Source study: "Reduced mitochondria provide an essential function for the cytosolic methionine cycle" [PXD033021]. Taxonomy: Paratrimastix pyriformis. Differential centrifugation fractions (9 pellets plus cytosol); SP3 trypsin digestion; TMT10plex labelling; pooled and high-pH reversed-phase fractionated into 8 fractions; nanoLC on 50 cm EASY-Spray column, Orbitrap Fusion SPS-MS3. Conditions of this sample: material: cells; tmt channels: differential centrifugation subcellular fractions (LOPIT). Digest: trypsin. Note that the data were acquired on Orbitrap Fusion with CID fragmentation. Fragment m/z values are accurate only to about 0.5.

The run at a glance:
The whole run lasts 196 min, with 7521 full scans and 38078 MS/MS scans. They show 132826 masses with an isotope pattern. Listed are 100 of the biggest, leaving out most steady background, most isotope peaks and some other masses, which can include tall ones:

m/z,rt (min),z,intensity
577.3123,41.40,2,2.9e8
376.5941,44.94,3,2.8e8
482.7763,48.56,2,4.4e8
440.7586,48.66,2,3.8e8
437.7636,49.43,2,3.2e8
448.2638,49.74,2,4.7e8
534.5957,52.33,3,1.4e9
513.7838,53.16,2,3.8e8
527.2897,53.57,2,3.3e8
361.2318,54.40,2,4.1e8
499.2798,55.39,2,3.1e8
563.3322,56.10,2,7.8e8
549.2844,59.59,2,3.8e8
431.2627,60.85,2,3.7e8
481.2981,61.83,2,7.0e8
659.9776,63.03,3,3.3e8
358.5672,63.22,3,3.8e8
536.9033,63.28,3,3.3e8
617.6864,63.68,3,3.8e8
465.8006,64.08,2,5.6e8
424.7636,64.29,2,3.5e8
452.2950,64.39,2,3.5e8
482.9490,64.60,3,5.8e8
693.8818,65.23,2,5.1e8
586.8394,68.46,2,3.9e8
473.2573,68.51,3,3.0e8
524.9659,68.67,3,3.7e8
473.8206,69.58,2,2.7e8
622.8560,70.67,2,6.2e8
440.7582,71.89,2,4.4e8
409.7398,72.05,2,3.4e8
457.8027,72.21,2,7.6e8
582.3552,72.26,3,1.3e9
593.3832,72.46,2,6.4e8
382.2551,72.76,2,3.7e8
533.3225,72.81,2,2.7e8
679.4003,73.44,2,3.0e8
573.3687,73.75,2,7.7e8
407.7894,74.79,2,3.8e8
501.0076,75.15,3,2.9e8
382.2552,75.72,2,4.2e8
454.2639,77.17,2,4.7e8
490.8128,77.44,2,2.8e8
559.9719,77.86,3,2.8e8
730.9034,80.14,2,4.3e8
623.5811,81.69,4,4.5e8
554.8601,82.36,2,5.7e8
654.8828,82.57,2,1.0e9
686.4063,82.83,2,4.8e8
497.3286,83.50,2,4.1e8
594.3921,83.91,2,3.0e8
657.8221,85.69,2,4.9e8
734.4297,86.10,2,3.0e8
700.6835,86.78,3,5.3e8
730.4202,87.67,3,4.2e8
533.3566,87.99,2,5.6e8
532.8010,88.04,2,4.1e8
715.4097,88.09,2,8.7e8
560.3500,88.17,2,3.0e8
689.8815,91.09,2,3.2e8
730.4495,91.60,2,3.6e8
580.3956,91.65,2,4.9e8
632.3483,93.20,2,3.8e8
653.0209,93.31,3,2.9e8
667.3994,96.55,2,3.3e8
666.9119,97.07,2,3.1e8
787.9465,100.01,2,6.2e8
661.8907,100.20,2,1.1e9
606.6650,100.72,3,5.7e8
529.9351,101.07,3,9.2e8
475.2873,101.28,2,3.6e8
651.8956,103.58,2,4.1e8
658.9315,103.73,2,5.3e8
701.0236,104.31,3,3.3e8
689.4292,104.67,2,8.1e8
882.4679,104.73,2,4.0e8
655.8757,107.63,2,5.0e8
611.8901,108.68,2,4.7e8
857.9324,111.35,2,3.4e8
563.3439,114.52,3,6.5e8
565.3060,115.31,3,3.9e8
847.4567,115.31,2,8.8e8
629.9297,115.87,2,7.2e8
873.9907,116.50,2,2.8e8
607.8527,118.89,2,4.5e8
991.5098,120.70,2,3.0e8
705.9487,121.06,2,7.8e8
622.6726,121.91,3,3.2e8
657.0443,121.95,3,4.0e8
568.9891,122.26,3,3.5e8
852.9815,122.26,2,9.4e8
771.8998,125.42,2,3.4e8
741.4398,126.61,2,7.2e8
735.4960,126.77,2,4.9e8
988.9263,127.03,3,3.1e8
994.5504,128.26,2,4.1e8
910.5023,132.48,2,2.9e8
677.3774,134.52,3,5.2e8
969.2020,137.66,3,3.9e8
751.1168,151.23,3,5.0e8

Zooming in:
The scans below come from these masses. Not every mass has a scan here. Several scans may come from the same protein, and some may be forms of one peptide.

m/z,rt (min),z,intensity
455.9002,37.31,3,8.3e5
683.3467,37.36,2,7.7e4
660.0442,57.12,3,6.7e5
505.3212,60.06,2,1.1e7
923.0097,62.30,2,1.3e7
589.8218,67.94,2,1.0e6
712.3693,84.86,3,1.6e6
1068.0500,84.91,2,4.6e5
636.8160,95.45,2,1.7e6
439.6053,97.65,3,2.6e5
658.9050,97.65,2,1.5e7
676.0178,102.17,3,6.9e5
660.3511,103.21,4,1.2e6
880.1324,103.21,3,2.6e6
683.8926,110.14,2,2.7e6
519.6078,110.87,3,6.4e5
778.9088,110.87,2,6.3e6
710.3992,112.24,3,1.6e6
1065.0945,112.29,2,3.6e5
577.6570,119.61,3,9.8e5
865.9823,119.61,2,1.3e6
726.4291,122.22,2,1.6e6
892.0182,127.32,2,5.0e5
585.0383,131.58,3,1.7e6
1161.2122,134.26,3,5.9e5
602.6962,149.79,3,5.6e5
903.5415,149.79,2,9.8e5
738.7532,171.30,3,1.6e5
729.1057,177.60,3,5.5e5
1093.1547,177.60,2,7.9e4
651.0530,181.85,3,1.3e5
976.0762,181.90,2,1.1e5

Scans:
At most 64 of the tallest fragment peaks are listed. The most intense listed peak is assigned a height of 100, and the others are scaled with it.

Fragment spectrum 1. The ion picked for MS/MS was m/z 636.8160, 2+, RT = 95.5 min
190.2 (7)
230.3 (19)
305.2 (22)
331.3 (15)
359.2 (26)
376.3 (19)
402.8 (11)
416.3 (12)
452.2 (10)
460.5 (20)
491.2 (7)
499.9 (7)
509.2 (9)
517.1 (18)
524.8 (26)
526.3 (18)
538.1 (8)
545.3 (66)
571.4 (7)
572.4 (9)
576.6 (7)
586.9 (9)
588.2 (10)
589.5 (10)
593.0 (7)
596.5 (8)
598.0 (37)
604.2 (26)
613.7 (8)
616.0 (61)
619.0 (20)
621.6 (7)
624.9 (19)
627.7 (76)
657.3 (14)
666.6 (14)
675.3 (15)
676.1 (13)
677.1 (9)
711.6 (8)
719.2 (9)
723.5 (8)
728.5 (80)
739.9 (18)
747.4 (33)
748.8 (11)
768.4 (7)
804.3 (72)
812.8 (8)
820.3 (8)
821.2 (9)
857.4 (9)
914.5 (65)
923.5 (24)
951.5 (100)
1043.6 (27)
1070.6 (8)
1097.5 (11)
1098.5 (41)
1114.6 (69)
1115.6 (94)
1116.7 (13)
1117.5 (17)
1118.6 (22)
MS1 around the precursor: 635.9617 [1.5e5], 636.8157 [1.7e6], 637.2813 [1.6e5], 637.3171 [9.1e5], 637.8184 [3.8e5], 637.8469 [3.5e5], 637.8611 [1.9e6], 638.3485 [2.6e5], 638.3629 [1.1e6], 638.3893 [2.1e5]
Plausible peptides:
- [+229.1629]-EGEAMGFFR, 99%
Fragment annotation: y4 526.3, y5 657.3, y6 728.5, y7 857.4, y8 914.5, b1 359.2, b2 416.3, b3 545.3, b5 747.4, b6 804.3, b7 951.5, b8 1098.5, y2-NH3 305.2, y3-NH3 452.2, y4-NH3 509.2, a1 331.3, a8 1070.6, prec-H2O++ 627.7

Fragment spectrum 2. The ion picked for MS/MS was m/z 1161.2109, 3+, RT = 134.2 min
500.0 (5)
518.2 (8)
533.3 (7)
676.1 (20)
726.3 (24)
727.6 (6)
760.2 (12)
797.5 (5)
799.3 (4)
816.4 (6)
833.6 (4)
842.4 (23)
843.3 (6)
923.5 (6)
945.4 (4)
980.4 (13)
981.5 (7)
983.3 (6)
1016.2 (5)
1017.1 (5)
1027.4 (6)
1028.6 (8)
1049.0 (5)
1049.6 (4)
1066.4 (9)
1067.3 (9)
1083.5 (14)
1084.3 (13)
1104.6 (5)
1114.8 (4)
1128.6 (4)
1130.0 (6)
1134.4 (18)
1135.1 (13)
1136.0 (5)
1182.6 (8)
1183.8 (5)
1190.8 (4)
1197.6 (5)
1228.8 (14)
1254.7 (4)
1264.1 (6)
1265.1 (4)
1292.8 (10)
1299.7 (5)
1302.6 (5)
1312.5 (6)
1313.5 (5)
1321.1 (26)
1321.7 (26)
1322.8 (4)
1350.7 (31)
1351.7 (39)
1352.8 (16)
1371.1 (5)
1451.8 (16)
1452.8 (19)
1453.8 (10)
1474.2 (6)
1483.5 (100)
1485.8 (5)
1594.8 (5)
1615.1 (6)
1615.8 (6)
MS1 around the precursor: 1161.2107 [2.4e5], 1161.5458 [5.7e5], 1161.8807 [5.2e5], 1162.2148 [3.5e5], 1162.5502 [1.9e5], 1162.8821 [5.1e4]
Plausible peptides:
- [+42.0106]-MESQPQVGGATSTPYQLAAATPATTGYGAVDDQR, 90%
Fragment annotation: y4 533.3, y7 760.2, y8 923.5, y9 980.4, y11 1182.6, y13 1350.7, y13++ 676.1, y14 1451.8, y16++ 797.5, y21++ 1083.5, y22++ 1134.4, y27++ 1321.1, b4 518.2, b7 842.4, b10 1027.4, b11 1128.6, b20++ 1016.2, b21++ 1066.4, b12-H2O 1197.6, b6-NH3 or y14++ 726.3, b7 13C 843.3, y9 13C 981.5, y11 13C 1183.8

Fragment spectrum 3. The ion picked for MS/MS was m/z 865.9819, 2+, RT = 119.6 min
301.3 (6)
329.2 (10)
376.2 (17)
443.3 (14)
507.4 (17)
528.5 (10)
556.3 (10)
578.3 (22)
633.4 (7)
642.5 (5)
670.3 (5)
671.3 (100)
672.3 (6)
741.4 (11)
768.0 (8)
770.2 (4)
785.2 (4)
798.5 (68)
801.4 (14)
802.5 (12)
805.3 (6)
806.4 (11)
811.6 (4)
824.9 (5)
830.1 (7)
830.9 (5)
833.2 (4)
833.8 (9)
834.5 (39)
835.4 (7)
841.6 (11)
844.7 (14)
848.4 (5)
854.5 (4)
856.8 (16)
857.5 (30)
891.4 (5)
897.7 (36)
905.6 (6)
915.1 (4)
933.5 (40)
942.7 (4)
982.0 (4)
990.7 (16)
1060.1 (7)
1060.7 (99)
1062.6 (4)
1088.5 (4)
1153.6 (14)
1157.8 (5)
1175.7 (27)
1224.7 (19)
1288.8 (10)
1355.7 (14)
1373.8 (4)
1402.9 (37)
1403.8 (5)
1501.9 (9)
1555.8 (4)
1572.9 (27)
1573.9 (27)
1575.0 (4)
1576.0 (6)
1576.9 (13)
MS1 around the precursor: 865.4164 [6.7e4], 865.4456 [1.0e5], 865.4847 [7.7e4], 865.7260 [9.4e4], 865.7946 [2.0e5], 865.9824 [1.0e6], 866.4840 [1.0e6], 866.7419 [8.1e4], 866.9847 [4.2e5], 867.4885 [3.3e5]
Plausible peptides:
- [+229.1629]-VNLDYVGYAMK[+229.1629], 99%
Fragment annotation: y1 376.2, y2 507.4, y3 578.3, y4 741.4, y5 798.5, y6 897.7, y7 1060.7, y8 1175.7, y9 1288.8, y10 1402.9, b1 329.2, b2 443.3, b3 556.3, b4 671.3, b5 834.5, b6 933.5, b7 990.7, b8 1153.6, b9 1224.7, b10 1355.7, y8-H2O 1157.8, a1 301.3, a3 528.5, a6 905.6, prec-H2O++ 856.8, b4 13C 672.3, b5 13C 835.4, y10 13C 1403.8

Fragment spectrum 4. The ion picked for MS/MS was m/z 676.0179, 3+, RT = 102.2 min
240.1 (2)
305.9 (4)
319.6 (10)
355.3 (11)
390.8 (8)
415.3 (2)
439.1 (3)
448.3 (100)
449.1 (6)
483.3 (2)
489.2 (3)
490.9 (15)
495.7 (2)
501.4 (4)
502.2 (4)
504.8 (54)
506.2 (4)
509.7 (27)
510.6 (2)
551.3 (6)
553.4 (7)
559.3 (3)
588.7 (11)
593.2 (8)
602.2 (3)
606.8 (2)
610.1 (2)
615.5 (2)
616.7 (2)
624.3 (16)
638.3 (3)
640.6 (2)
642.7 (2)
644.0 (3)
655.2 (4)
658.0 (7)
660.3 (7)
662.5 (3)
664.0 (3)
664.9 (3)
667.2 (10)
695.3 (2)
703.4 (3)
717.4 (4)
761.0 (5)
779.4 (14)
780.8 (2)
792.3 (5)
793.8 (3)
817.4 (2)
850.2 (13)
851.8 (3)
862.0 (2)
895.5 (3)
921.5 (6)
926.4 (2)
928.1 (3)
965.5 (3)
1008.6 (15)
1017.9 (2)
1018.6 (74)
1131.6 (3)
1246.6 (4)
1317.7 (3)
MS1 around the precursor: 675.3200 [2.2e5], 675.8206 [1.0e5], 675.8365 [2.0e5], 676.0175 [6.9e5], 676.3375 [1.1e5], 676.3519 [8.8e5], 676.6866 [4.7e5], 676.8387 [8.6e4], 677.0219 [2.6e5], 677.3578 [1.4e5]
Plausible peptides:
- [+229.1629]-ALSHAADLPAAWSMAER, 99%
Fragment annotation: y4 506.2, y5 593.2, y6 779.4, y7 850.2, y8 921.5, y9 1018.6, y9++ 509.7, y10 1131.6, y11 1246.6, y12 1317.7, b3 501.4, b4 638.3, b4++ 319.6, b5++ 355.3, b6++ 390.8, b7 895.5, b7++ 448.3, b8 1008.6, b8++ 504.8, b9++ 553.4, b10++ 588.7, b12++ 717.4, b13++ 761.0, b15++ 862.0, y4-NH3 489.2, b3-H2O 483.3, b11++ or y11++ 624.3

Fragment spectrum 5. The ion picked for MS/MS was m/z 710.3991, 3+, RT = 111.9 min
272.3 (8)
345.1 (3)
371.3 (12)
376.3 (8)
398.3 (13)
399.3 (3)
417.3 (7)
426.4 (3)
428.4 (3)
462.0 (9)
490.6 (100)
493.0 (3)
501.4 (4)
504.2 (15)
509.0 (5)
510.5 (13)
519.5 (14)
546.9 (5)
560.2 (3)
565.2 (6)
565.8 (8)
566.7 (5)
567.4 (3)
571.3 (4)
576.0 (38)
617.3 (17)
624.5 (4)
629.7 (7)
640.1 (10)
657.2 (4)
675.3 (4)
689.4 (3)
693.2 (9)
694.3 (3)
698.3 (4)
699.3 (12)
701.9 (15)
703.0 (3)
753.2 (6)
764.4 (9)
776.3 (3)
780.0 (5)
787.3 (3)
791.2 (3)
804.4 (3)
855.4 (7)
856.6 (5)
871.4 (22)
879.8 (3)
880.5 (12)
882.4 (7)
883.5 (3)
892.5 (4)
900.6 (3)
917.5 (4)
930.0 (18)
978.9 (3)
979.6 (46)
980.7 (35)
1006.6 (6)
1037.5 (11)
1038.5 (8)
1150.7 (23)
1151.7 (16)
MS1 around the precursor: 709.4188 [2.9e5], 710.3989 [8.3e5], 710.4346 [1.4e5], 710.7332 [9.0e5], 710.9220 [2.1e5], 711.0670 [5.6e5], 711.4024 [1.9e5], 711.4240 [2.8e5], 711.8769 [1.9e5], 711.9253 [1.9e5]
Plausible peptides:
- [+229.1629]-PAPPTTGADLPPDVTVVPR, 99%
Fragment annotation: y2 272.3, y3 371.3, y5 571.3, y9 979.6, y9++ 490.6, y10++ 546.9, y12++ 640.1, b2 398.3, b8++ 462.0, b9 1037.5, b9++ 519.5, b10 1150.7, b10++ 576.0, b11++ 624.5, b14++ 780.0, b17++ 930.0, b9-H2O++ 510.5, b2 13C 399.3, y9 13C 980.7, b9 13C 1038.5, b10 13C 1151.7

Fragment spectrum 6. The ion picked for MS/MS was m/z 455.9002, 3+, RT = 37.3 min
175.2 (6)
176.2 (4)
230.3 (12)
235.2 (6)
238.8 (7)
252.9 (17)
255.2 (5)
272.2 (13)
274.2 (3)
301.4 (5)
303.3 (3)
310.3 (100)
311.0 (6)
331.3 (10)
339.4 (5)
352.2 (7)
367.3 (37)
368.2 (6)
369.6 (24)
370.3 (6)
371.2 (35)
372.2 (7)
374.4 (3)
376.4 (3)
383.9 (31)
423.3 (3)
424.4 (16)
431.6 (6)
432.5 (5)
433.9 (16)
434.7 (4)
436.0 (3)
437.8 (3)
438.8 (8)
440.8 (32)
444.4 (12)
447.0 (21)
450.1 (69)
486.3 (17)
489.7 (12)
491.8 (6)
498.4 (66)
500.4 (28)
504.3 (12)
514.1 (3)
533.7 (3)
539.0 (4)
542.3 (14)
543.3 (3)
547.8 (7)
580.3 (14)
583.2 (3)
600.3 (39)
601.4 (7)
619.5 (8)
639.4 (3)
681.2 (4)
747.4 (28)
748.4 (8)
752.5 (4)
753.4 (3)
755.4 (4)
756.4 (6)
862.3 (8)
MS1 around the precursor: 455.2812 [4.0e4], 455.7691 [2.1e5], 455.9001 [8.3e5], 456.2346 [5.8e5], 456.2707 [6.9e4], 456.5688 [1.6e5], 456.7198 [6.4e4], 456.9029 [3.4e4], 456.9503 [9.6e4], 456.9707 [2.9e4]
Plausible peptides:
- [+229.1629]-HHDFNDVPR, 99%
Fragment annotation: y1 175.2, y2 272.2, y3 371.2, y4 486.3, y5 600.3, y6 747.4, y6++ 374.4, y8++ 500.4, b1 367.3, b2 504.3, b2++ 252.9, b3 619.5, b3++ 310.3, b4++ 383.9, b5++ 440.8, b6++ 498.4, b7++ 547.8, y2-NH3 255.2, a1 339.4, prec-H2O+++ 450.1, b1 13C 368.2, y3 13C 372.2

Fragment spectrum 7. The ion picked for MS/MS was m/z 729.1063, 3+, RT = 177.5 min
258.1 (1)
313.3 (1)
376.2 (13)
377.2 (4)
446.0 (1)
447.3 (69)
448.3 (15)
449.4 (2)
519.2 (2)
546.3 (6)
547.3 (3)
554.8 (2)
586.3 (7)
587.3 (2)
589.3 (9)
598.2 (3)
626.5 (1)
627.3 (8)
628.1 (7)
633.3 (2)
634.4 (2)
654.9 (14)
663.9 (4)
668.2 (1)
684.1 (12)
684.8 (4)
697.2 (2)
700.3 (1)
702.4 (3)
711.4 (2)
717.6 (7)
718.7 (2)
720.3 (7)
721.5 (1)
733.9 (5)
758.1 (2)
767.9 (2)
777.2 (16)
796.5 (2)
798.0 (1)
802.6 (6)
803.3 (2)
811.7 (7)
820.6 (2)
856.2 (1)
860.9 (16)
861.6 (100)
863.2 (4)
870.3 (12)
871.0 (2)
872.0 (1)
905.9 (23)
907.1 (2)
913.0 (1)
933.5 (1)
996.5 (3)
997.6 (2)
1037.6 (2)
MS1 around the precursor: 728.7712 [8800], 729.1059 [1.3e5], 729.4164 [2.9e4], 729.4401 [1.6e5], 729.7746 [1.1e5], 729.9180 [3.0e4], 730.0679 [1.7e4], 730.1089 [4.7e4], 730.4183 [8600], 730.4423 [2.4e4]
Plausible peptides:
- [+229.1629]-GWIPLTVQELVSSVAK[+229.1629], 99%
Fragment annotation: y1 376.2, y2 447.3, y3 546.3, y4 633.3, y5 720.3, b3 586.3, b7 996.5, b9++ 627.3, b10++ 684.1, b12++ 777.2, b13++ 820.6, b14++ 870.3, b15++ 905.9, y5-H2O 702.4, b14-H2O++ 860.9, y1 13C 377.2, y2 13C 448.3, b3 13C 587.3, y5 13C 721.5, b7 13C 997.6

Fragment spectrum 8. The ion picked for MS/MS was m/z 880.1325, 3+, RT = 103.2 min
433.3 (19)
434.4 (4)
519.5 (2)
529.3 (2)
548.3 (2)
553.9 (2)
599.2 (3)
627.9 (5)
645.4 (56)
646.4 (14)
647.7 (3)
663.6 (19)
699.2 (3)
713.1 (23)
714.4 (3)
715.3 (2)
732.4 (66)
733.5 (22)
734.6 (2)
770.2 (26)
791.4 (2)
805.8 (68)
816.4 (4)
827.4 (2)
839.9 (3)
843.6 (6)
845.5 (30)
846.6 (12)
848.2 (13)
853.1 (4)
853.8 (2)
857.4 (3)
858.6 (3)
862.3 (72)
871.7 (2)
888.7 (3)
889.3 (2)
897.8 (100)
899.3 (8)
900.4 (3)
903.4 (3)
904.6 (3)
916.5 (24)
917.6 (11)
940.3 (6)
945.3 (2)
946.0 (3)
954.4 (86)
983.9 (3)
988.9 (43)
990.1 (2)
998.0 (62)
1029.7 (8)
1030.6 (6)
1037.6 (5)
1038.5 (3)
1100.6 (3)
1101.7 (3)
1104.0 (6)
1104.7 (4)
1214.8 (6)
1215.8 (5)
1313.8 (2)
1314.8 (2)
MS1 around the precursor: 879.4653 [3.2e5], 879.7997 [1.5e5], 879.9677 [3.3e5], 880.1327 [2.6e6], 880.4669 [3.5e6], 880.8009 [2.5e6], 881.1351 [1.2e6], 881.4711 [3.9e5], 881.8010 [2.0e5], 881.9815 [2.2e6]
Plausible peptides:
- [+229.1629]-VAEWQGHC[+57.0215]GAVNALAISPDGK[+229.1629], 99%
Fragment annotation: y2 433.3, y3 548.3, y4 645.4, y5 732.4, y6 845.5, y7 916.5, y8 1029.7, y9 1100.6, y10 1214.8, y11 1313.8, b3 529.3, b5 843.6, b7 1037.6, b10++ 663.6, b11++ 713.1, b12++ 770.2, b13++ 805.8, b14++ 862.3, b15++ 897.8, b16++ 954.4, b17++ 998.0, y2 13C 434.4, y4 13C 646.4, y5 13C 733.5, y6 13C 846.6, y7 13C 917.6, y8 13C 1030.6, b7 13C 1038.5, y9 13C 1101.7, y10 13C 1215.8, y11 13C 1314.8

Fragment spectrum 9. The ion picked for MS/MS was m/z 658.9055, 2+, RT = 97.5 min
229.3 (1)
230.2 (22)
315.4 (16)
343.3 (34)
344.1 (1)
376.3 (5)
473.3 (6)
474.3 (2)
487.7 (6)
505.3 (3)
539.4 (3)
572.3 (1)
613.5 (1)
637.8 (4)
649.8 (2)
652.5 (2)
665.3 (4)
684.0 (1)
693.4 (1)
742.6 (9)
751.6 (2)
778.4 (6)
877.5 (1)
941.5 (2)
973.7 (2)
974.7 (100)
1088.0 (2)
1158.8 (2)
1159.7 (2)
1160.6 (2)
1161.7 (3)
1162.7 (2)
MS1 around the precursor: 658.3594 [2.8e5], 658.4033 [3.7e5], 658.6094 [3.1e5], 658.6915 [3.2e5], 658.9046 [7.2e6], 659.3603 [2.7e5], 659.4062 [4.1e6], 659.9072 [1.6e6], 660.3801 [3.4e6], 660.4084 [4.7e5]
Plausible peptides:
- [+229.1629]-IPVIC[+57.0215]EK[+229.1629], 99%
Fragment annotation: y1 376.3, y2 505.3, y3 665.3, y4 778.4, y6 974.7, y6++ 487.7, b1 343.3, b3 539.4, b4 652.5, b6 941.5, a1 315.4

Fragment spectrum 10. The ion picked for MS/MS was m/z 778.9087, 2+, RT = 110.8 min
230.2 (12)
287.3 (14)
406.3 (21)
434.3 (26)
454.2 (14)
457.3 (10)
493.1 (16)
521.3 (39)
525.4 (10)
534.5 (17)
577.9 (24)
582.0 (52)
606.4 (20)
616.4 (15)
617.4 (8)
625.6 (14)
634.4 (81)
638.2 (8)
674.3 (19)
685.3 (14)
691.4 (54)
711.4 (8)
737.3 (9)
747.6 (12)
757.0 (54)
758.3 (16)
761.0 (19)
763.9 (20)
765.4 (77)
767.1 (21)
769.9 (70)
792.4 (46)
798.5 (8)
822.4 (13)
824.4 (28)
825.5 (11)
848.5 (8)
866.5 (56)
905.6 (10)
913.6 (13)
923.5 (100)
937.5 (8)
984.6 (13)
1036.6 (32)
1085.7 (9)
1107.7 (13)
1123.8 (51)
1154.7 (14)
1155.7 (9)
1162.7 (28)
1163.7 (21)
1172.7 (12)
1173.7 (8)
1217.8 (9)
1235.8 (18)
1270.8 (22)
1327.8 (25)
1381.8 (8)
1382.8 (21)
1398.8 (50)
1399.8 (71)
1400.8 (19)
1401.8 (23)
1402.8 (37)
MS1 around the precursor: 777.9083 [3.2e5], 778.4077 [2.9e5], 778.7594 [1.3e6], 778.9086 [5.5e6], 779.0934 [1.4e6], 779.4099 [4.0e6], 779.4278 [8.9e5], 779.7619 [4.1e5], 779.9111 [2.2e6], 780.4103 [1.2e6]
Plausible peptides:
- [+229.1629]-GFSLMTGPSQFR, 99%
Fragment annotation: y6 691.4, y7 792.4, y9 1036.6, y10 1123.8, b1 287.3, b2 434.3, b3 521.3, b5 765.4, b6 866.5, b9 1107.7, b11 1382.8, b4-H2O 616.4, b6-H2O 848.5, a2 406.3, a4 606.4, y5 or b4 634.4, y8 or b7 923.5, prec-H2O++ 769.9, b4-H2O 13C 617.4

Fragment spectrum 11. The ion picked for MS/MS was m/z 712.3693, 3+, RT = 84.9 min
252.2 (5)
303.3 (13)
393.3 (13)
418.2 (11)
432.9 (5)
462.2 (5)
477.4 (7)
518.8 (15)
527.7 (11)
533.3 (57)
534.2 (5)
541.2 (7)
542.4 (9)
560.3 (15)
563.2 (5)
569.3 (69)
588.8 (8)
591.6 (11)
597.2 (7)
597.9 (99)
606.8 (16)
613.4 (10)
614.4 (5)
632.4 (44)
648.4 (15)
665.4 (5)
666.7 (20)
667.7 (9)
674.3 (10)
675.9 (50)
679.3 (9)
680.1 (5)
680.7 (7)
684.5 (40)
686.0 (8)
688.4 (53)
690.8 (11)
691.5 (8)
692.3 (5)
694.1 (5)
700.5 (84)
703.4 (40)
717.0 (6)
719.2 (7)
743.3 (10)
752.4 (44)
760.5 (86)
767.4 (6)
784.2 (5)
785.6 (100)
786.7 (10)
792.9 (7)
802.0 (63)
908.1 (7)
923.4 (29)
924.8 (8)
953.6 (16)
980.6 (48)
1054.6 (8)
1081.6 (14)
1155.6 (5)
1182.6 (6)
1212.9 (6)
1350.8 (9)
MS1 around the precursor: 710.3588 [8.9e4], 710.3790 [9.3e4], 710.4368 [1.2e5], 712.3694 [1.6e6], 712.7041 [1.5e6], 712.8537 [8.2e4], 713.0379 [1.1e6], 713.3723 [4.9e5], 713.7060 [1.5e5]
Against scan 2, the neutral mass is about 1346.52 Da lighter. Recurring here: scan 2's y4, y7, y8, y9, y11, y13 and y13++. Moved by the same mass, divided by the ion's charge: scan 2's b21++ to 393.3 (b6++ here).
Plausible peptides:
- [+229.1629]-QLAAATPATTGYGAVDDQR, 99%
Fragment annotation: y2 303.3, y3 418.2, y4 533.3, y5 632.4, y6 703.4, y7 760.5, y8 923.4, y9 980.6, y10 1081.6, y10++ 541.2, y11 1182.6, y13 1350.8, y13++ 675.9, b3 542.4, b4 613.4, b5 684.5, b6 785.6, b6++ 393.3, b8 953.6, b8++ 477.4, b9 1054.6, b9++ 527.7, b10 1155.6, b11 1212.9, b11++ 606.8, b12++ 688.4, b13++ 717.0, b14++ 752.4, b15++ 802.0, b9-H2O++ 518.8, b10-H2O++ 569.3, b11-H2O++ 597.9, b17-H2O++ 908.1, y7-NH3 or b14-H2O++ 743.3, y4 13C 534.2, b6 13C 786.7

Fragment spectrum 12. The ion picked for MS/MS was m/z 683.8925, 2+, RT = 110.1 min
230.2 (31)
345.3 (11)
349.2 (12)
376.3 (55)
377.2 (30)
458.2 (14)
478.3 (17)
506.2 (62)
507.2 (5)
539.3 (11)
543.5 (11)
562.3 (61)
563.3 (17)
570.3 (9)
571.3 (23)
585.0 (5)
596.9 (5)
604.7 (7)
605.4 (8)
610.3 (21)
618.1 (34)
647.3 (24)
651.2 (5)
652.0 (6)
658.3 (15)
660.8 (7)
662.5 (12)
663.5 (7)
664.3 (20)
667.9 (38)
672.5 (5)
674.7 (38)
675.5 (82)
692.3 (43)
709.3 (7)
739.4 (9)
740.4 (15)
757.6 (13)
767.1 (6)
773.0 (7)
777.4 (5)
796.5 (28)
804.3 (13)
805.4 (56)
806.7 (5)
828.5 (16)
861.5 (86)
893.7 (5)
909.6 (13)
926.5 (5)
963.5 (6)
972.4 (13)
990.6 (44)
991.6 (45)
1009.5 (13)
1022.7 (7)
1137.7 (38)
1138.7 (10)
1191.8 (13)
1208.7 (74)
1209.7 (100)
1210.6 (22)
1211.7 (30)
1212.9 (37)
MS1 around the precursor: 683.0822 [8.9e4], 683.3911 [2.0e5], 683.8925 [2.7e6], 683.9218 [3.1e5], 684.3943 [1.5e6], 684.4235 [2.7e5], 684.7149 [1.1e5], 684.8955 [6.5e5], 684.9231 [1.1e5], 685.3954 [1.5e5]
Plausible peptides:
- [+229.1629]-FEGELWK[+229.1629], 99%
Fragment annotation: y1 376.3, y2 562.3, y5 861.5, y6 990.6, b2 506.2, b3 563.3, b4 692.3, b5 805.4, b6 991.6, y3-NH3 658.3, a1 349.2, a2 478.3, a5 777.4, a6 963.5, prec-H2O++ 674.7, b2 13C 507.2

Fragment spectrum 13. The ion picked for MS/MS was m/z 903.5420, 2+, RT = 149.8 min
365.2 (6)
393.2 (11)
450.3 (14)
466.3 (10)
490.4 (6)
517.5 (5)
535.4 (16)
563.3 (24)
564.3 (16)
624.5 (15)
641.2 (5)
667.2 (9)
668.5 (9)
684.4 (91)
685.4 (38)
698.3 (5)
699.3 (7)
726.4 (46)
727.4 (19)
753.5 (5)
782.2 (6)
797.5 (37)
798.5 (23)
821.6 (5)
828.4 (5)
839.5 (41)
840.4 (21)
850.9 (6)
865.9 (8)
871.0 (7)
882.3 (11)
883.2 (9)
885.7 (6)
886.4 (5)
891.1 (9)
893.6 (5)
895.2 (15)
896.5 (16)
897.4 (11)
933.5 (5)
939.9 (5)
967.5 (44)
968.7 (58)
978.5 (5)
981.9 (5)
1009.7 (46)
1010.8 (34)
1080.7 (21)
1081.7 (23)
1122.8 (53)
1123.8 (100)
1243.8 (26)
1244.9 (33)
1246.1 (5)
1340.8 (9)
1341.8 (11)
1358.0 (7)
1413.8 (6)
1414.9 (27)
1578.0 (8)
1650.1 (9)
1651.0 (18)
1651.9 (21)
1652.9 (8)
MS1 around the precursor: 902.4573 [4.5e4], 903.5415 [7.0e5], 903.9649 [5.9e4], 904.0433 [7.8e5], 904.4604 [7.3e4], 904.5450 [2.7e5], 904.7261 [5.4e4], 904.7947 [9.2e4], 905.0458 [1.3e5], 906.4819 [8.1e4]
Plausible peptides:
- [+229.1629]-YGLYLGIIPPITTR, 99%
Fragment annotation: y4 490.4, y6 684.4, y7 797.5, y9 967.5, y10 1080.7, y11 1243.8, y13 1413.8, b1 393.2, b2 450.3, b3 563.3, b4 726.4, b5 839.5, b6 896.5, b7 1009.7, b8 1122.8, y8-NH3 893.6, a1 365.2, a3 535.4, y6 13C 685.4, b4 13C 727.4, y7 13C 798.5, b5 13C 840.4, b6 13C 897.4, b7 13C 1010.8

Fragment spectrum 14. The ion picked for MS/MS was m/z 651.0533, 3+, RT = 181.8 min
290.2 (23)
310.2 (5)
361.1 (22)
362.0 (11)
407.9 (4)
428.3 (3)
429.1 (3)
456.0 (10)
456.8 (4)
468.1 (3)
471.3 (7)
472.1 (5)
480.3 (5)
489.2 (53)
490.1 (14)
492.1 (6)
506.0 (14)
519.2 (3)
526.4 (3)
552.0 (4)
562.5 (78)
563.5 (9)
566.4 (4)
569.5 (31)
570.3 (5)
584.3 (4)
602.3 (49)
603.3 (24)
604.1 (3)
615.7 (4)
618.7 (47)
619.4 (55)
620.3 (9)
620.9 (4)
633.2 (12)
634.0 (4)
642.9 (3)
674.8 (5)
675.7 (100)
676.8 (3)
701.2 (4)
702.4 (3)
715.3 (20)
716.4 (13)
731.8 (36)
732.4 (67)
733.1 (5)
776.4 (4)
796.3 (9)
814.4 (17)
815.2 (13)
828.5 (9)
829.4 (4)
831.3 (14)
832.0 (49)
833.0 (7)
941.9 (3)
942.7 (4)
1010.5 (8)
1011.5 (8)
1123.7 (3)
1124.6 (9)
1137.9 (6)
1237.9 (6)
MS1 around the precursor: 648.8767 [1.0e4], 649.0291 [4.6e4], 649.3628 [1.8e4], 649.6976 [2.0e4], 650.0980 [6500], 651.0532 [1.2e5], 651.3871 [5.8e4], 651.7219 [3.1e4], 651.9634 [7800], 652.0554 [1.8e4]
Plausible peptides:
- [+229.1629]-DGLADLPVLLLLQADR, 99%
Fragment annotation: y2 290.2, y3 361.1, y4 489.2, y5 602.3, y6 715.3, y7 828.5, y10++ 569.5, b5 701.2, b6 814.4, b8 1010.5, b8++ 506.0, b9 1123.7, b9++ 562.5, b10++ 618.7, b11++ 675.7, b12++ 732.4, b14++ 832.0, y5-H2O 584.3, b13++ or b6-H2O 796.3, y4 13C 490.1, y5 13C 603.3, y7 13C 829.4

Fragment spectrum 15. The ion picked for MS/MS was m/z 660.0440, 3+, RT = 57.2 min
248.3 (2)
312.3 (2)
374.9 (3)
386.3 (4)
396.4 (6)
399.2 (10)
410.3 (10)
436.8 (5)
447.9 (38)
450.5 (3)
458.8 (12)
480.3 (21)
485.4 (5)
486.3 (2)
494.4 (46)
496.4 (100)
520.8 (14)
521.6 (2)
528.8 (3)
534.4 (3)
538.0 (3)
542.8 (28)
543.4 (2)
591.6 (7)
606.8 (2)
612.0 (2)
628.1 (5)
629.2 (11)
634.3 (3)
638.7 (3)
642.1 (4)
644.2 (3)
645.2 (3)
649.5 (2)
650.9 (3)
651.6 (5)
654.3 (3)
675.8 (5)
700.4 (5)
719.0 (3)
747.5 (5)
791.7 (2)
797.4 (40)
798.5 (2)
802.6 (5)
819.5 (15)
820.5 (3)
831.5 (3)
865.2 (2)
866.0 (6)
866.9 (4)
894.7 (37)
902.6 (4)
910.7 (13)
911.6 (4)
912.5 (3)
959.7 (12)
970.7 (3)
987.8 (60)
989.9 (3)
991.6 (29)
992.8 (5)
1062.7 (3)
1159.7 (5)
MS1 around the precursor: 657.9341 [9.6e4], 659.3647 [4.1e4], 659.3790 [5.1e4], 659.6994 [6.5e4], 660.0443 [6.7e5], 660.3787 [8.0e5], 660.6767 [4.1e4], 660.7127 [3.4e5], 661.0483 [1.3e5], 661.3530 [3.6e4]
Plausible peptides:
- [+229.1629]-RPPAPAPAPPPASGPAAAR, 99%
Fragment annotation: y5 485.4, y7 629.2, y8 700.4, y9++ 399.2, y10 894.7, y10++ 447.9, y11 991.6, y11++ 496.4, y12 1062.7, y13 1159.7, b1 386.3, b4 651.6, b6 819.5, b6++ 410.3, b7++ 458.8, b8 987.8, b8++ 494.4, b9++ 542.8, b10++ 591.6, b13++ 719.0, b14++ 747.5, b16++ 831.5, b18++ 902.6, b6-NH3 802.6, b8-NH3 970.7, a8 959.7, y9 or y18++ 797.4, y5 13C 486.3, b6 13C 820.5, y11 13C 992.8

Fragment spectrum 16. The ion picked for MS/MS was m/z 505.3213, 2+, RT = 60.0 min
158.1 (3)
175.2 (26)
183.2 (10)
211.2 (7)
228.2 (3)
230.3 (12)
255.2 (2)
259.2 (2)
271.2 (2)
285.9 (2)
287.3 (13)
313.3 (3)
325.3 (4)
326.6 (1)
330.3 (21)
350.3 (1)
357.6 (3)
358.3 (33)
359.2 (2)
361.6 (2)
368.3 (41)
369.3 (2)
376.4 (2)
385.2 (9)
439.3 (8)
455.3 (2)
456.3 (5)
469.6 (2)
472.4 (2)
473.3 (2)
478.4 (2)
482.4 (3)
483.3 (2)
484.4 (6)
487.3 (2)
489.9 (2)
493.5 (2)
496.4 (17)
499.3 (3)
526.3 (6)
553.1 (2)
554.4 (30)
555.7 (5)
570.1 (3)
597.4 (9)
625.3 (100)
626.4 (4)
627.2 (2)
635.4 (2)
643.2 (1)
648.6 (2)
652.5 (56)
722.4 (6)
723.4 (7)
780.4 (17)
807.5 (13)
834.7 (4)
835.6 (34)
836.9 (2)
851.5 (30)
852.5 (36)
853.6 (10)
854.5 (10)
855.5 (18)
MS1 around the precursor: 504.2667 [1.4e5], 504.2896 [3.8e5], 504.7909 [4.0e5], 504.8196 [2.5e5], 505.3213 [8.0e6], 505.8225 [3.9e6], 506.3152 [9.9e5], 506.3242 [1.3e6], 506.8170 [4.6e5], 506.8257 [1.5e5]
Plausible peptides:
- [+229.1629]-GAPVAPIR, 99%
Fragment annotation: y1 175.2, y3 385.2, y4 456.3, y6 652.5, y7 723.4, b1 287.3, b2 358.3, b3 455.3, b4 554.4, b5 625.3, b6 722.4, b7 835.6, y1-NH3 158.1, y3-NH3 368.3, y4-NH3 439.3, a1 259.2, a2 330.3, a5 597.4, a7 807.5, prec-H2O++ 496.4, b2 13C 359.2, y3-NH3 13C 369.3, b5 13C 626.4

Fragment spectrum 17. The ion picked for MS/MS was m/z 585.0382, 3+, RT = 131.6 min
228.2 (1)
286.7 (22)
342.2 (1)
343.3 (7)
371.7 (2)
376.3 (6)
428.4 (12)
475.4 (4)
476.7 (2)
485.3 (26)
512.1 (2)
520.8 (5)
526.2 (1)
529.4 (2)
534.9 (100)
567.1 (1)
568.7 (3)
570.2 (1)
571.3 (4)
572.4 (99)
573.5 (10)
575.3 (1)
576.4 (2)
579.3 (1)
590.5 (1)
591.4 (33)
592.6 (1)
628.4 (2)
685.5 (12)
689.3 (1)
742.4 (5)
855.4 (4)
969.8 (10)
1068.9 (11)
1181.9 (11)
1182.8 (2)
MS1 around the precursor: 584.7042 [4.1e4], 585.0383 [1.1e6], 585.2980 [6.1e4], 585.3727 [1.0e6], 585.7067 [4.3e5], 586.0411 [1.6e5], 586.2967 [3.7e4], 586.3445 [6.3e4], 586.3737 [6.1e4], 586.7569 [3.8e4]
Plausible peptides:
- [+229.1629]-VRSIGRVALVAPGAR at M+2, 65%
- other, 35%
Fragment annotation: b2 485.3, b3 572.4, b3++ 286.7, b4 685.5, b4++ 343.3, b5 742.4, b8 1068.9, b8++ 534.9, b9 1181.9, b9++ 591.4, b3 13C 573.5, b9 13C 1182.8

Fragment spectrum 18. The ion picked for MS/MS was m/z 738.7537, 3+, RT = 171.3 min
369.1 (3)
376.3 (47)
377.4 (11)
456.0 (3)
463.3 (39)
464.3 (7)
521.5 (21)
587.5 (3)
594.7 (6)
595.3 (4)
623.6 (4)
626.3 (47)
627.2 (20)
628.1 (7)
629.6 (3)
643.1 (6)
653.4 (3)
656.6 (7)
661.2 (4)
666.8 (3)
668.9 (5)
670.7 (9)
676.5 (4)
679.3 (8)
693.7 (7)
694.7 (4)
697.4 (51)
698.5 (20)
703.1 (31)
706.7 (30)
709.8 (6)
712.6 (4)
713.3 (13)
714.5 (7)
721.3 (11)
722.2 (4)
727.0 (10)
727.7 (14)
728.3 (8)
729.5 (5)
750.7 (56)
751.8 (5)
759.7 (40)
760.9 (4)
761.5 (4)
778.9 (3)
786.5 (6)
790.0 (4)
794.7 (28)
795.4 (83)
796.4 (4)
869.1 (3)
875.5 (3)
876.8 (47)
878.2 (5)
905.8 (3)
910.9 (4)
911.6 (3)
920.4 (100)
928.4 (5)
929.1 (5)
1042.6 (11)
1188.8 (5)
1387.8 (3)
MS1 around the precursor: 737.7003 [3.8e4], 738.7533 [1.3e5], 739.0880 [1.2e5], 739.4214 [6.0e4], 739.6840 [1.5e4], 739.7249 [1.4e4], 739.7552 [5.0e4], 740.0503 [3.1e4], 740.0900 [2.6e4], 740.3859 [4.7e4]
Plausible peptides:
- [+229.1629]-LQEISQIFDTIAYSK[+229.1629], 99%
Fragment annotation: y1 376.3, y2 463.3, y3 626.3, y4 697.4, y8++ 587.5, b4 713.3, b7++ 521.5, b8 1188.8, b10++ 703.1, b11++ 759.7, b12++ 795.4, b13++ 876.8, b14++ 920.4, y4-H2O 679.3, b14-H2O++ 910.9, y1 13C 377.4, y2 13C 464.3, y3 13C 627.2, y4 13C 698.5, b4 13C 714.5

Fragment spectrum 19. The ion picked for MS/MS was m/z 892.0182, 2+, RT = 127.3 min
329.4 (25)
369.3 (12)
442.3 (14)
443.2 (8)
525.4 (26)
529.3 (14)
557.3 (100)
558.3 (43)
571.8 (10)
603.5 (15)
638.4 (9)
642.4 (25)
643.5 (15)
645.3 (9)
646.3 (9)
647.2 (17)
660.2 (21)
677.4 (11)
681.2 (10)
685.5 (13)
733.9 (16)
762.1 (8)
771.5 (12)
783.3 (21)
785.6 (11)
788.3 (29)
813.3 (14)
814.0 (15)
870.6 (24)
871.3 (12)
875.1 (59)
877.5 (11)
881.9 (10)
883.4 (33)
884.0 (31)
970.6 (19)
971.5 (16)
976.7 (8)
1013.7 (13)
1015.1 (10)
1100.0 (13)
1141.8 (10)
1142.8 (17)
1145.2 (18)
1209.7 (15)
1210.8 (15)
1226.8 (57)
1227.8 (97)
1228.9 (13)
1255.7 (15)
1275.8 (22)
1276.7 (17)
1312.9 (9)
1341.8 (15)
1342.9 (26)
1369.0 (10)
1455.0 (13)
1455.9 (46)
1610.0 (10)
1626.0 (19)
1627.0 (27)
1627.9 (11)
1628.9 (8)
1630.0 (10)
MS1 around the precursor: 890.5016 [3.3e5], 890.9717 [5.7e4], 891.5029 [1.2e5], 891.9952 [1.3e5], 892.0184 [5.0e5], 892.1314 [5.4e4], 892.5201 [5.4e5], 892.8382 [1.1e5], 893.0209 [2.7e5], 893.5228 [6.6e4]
Plausible peptides:
- [+229.1629]-VLDQQAQELLQLR, 99%
Fragment annotation: y5 642.4, y6 771.5, y8 970.6, y10 1226.8, y11 1341.8, y12 1455.0, b1 329.4, b2 442.3, b3 557.3, b4 685.5, b5 813.3, y10-NH3 1209.7, a5 785.6, y4 or a3 529.3, prec-H2O++ 883.4, b3 13C 558.3

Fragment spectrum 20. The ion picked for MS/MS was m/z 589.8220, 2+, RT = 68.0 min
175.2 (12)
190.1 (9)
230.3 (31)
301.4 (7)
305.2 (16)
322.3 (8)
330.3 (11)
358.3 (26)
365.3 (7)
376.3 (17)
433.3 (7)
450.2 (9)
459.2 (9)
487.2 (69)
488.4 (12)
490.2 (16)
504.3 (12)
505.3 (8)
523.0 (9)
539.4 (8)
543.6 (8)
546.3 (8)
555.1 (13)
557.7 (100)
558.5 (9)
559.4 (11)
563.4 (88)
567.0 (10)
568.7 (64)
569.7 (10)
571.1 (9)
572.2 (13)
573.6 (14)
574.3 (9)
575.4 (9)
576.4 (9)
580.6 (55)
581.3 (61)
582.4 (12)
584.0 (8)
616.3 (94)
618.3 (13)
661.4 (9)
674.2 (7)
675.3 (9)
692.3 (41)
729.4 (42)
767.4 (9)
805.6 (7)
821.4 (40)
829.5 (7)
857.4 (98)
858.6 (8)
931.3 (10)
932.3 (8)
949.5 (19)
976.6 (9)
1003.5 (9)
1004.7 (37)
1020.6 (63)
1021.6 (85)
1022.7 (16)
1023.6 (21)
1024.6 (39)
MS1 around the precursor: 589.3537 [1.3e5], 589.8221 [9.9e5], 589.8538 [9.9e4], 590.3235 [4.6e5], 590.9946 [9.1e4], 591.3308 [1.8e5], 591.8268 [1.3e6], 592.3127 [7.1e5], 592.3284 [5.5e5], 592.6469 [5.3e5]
Plausible peptides:
- [+229.1629]-QEELQFR, 99%
Fragment annotation: y1 175.2, y2 322.3, y3 450.2, y4 563.4, y5 692.3, y6 821.4, b1 358.3, b2 487.2, b3 616.3, b4 729.4, b5 857.4, y2-NH3 305.2, y3-NH3 433.3, y4-NH3 546.3, y5-NH3 675.3, a1 330.3, a2 459.2, a5 829.5, prec-H2O++ 581.3, b5 13C 858.6

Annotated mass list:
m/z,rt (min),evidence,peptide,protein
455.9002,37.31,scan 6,[+229.1629]-HHDFNDVPR,1-alkyl-2-acetylglycerophosphocholine esterase (A0ABQ8UPR0)
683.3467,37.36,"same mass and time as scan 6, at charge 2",[+229.1629]-HHDFNDVPR,1-alkyl-2-acetylglycerophosphocholine esterase (A0ABQ8UPR0)
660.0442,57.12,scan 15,[+229.1629]-RPPAPAPAPPPASGPAAAR,1-alkyl-2-acetylglycerophosphocholine esterase (A0ABQ8UPR0)
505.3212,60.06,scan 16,[+229.1629]-GAPVAPIR,WD-40 repeat protein (A0ABQ8UCF2)
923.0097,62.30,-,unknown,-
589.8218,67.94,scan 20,[+229.1629]-QEELQFR,1-alkyl-2-acetylglycerophosphocholine esterase (A0ABQ8UPR0)
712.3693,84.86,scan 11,[+229.1629]-QLAAATPATTGYGAVDDQR,WD-40 repeat protein (A0ABQ8UCF2)
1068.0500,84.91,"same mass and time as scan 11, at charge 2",[+229.1629]-QLAAATPATTGYGAVDDQR,WD-40 repeat protein (A0ABQ8UCF2)
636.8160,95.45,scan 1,[+229.1629]-EGEAMGFFR,Transmembrane protein 16H (A0ABQ8UP45)
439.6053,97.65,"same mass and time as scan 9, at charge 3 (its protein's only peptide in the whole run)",[+229.1629]-IPVIC[+57.0215]EK[+229.1629],Autophagy-related protein (A0ABQ8U571) (rests on one peptide)
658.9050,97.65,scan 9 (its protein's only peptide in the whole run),[+229.1629]-IPVIC[+57.0215]EK[+229.1629],Autophagy-related protein (A0ABQ8U571) (rests on one peptide)
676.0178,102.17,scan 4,[+229.1629]-ALSHAADLPAAWSMAER,1-alkyl-2-acetylglycerophosphocholine esterase (A0ABQ8UPR0)
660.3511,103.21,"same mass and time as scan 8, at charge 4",[+229.1629]-VAEWQGHC[+57.0215]GAVNALAISPDGK[+229.1629],WD-40 repeat protein (A0ABQ8UCF2)
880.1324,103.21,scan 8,[+229.1629]-VAEWQGHC[+57.0215]GAVNALAISPDGK[+229.1629],WD-40 repeat protein (A0ABQ8UCF2)
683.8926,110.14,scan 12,[+229.1629]-FEGELWK[+229.1629],Transmembrane protein 16H (A0ABQ8UP45)
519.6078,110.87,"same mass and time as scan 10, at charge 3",[+229.1629]-GFSLMTGPSQFR,WD-40 repeat protein (A0ABQ8UCF2)
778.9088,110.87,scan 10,[+229.1629]-GFSLMTGPSQFR,WD-40 repeat protein (A0ABQ8UCF2)
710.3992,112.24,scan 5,[+229.1629]-PAPPTTGADLPPDVTVVPR,WD-40 repeat protein (A0ABQ8UCF2)
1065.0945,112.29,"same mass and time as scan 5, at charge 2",[+229.1629]-PAPPTTGADLPPDVTVVPR,WD-40 repeat protein (A0ABQ8UCF2)
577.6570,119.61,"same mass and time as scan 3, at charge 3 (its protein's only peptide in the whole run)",[+229.1629]-VNLDYVGYAMK[+229.1629],Uncharacterized protein (A0ABQ8UN25) (rests on one peptide)
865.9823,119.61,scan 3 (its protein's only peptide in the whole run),[+229.1629]-VNLDYVGYAMK[+229.1629],Uncharacterized protein (A0ABQ8UN25) (rests on one peptide)
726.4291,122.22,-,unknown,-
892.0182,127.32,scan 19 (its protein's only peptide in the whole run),[+229.1629]-VLDQQAQELLQLR,Cilia- and flagella-associated protein 57 (A0ABQ8UP30) (rests on one peptide)
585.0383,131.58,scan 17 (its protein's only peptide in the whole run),[+229.1629]-VRSIGRVALVAPGAR at M+2 (uncertain),"Uncharacterized protein (A0ABQ8URE9), if the peptide is right (rests on one peptide)"
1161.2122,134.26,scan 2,[+42.0106]-MESQPQVGGATSTPYQLAAATPATTGYGAVDDQR,WD-40 repeat protein (A0ABQ8UCF2)
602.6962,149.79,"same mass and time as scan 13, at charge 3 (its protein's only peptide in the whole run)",[+229.1629]-YGLYLGIIPPITTR,Inorganic polyphosphate/ATP-NAD kinase (A0ABQ8UPW6) (rests on one peptide)
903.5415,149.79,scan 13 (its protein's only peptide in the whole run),[+229.1629]-YGLYLGIIPPITTR,Inorganic polyphosphate/ATP-NAD kinase (A0ABQ8UPW6) (rests on one peptide)
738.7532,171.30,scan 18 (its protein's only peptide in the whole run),[+229.1629]-LQEISQIFDTIAYSK[+229.1629],Aminopeptidase M1 (A0ABQ8UEW3) (rests on one peptide)
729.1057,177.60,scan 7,[+229.1629]-GWIPLTVQELVSSVAK[+229.1629],1-alkyl-2-acetylglycerophosphocholine esterase (A0ABQ8UPR0)
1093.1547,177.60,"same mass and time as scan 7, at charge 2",[+229.1629]-GWIPLTVQELVSSVAK[+229.1629],1-alkyl-2-acetylglycerophosphocholine esterase (A0ABQ8UPR0)
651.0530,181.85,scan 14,[+229.1629]-DGLADLPVLLLLQADR,1-alkyl-2-acetylglycerophosphocholine esterase (A0ABQ8UPR0)
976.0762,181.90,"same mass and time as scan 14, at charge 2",[+229.1629]-DGLADLPVLLLLQADR,1-alkyl-2-acetylglycerophosphocholine esterase (A0ABQ8UPR0)

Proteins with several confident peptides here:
- Scans 1 and 12: 2 peptides of Transmembrane protein 16H (PAPYR_3240, A0ABQ8UP45). These scans cover residues 27-33 and 391-399 of its 1027 residues.
- Scans 2, 5, 8, 10, 11 and 16: 6 peptides of WD-40 repeat protein (PAPYR_7682, A0ABQ8UCF2). These scans cover residues 1-34, 40-58, 535-546, 548-568 and 740-747 of its 973 residues.
- Scans 4, 6, 7, 14, 15 and 20: 6 peptides of 1-alkyl-2-acetylglycerophosphocholine esterase (PAPYR_4574, A0ABQ8UPR0). These scans cover residues 323-338, 349-365, 370-376, 393-411, 504-519 and 626-634 of its 728 residues.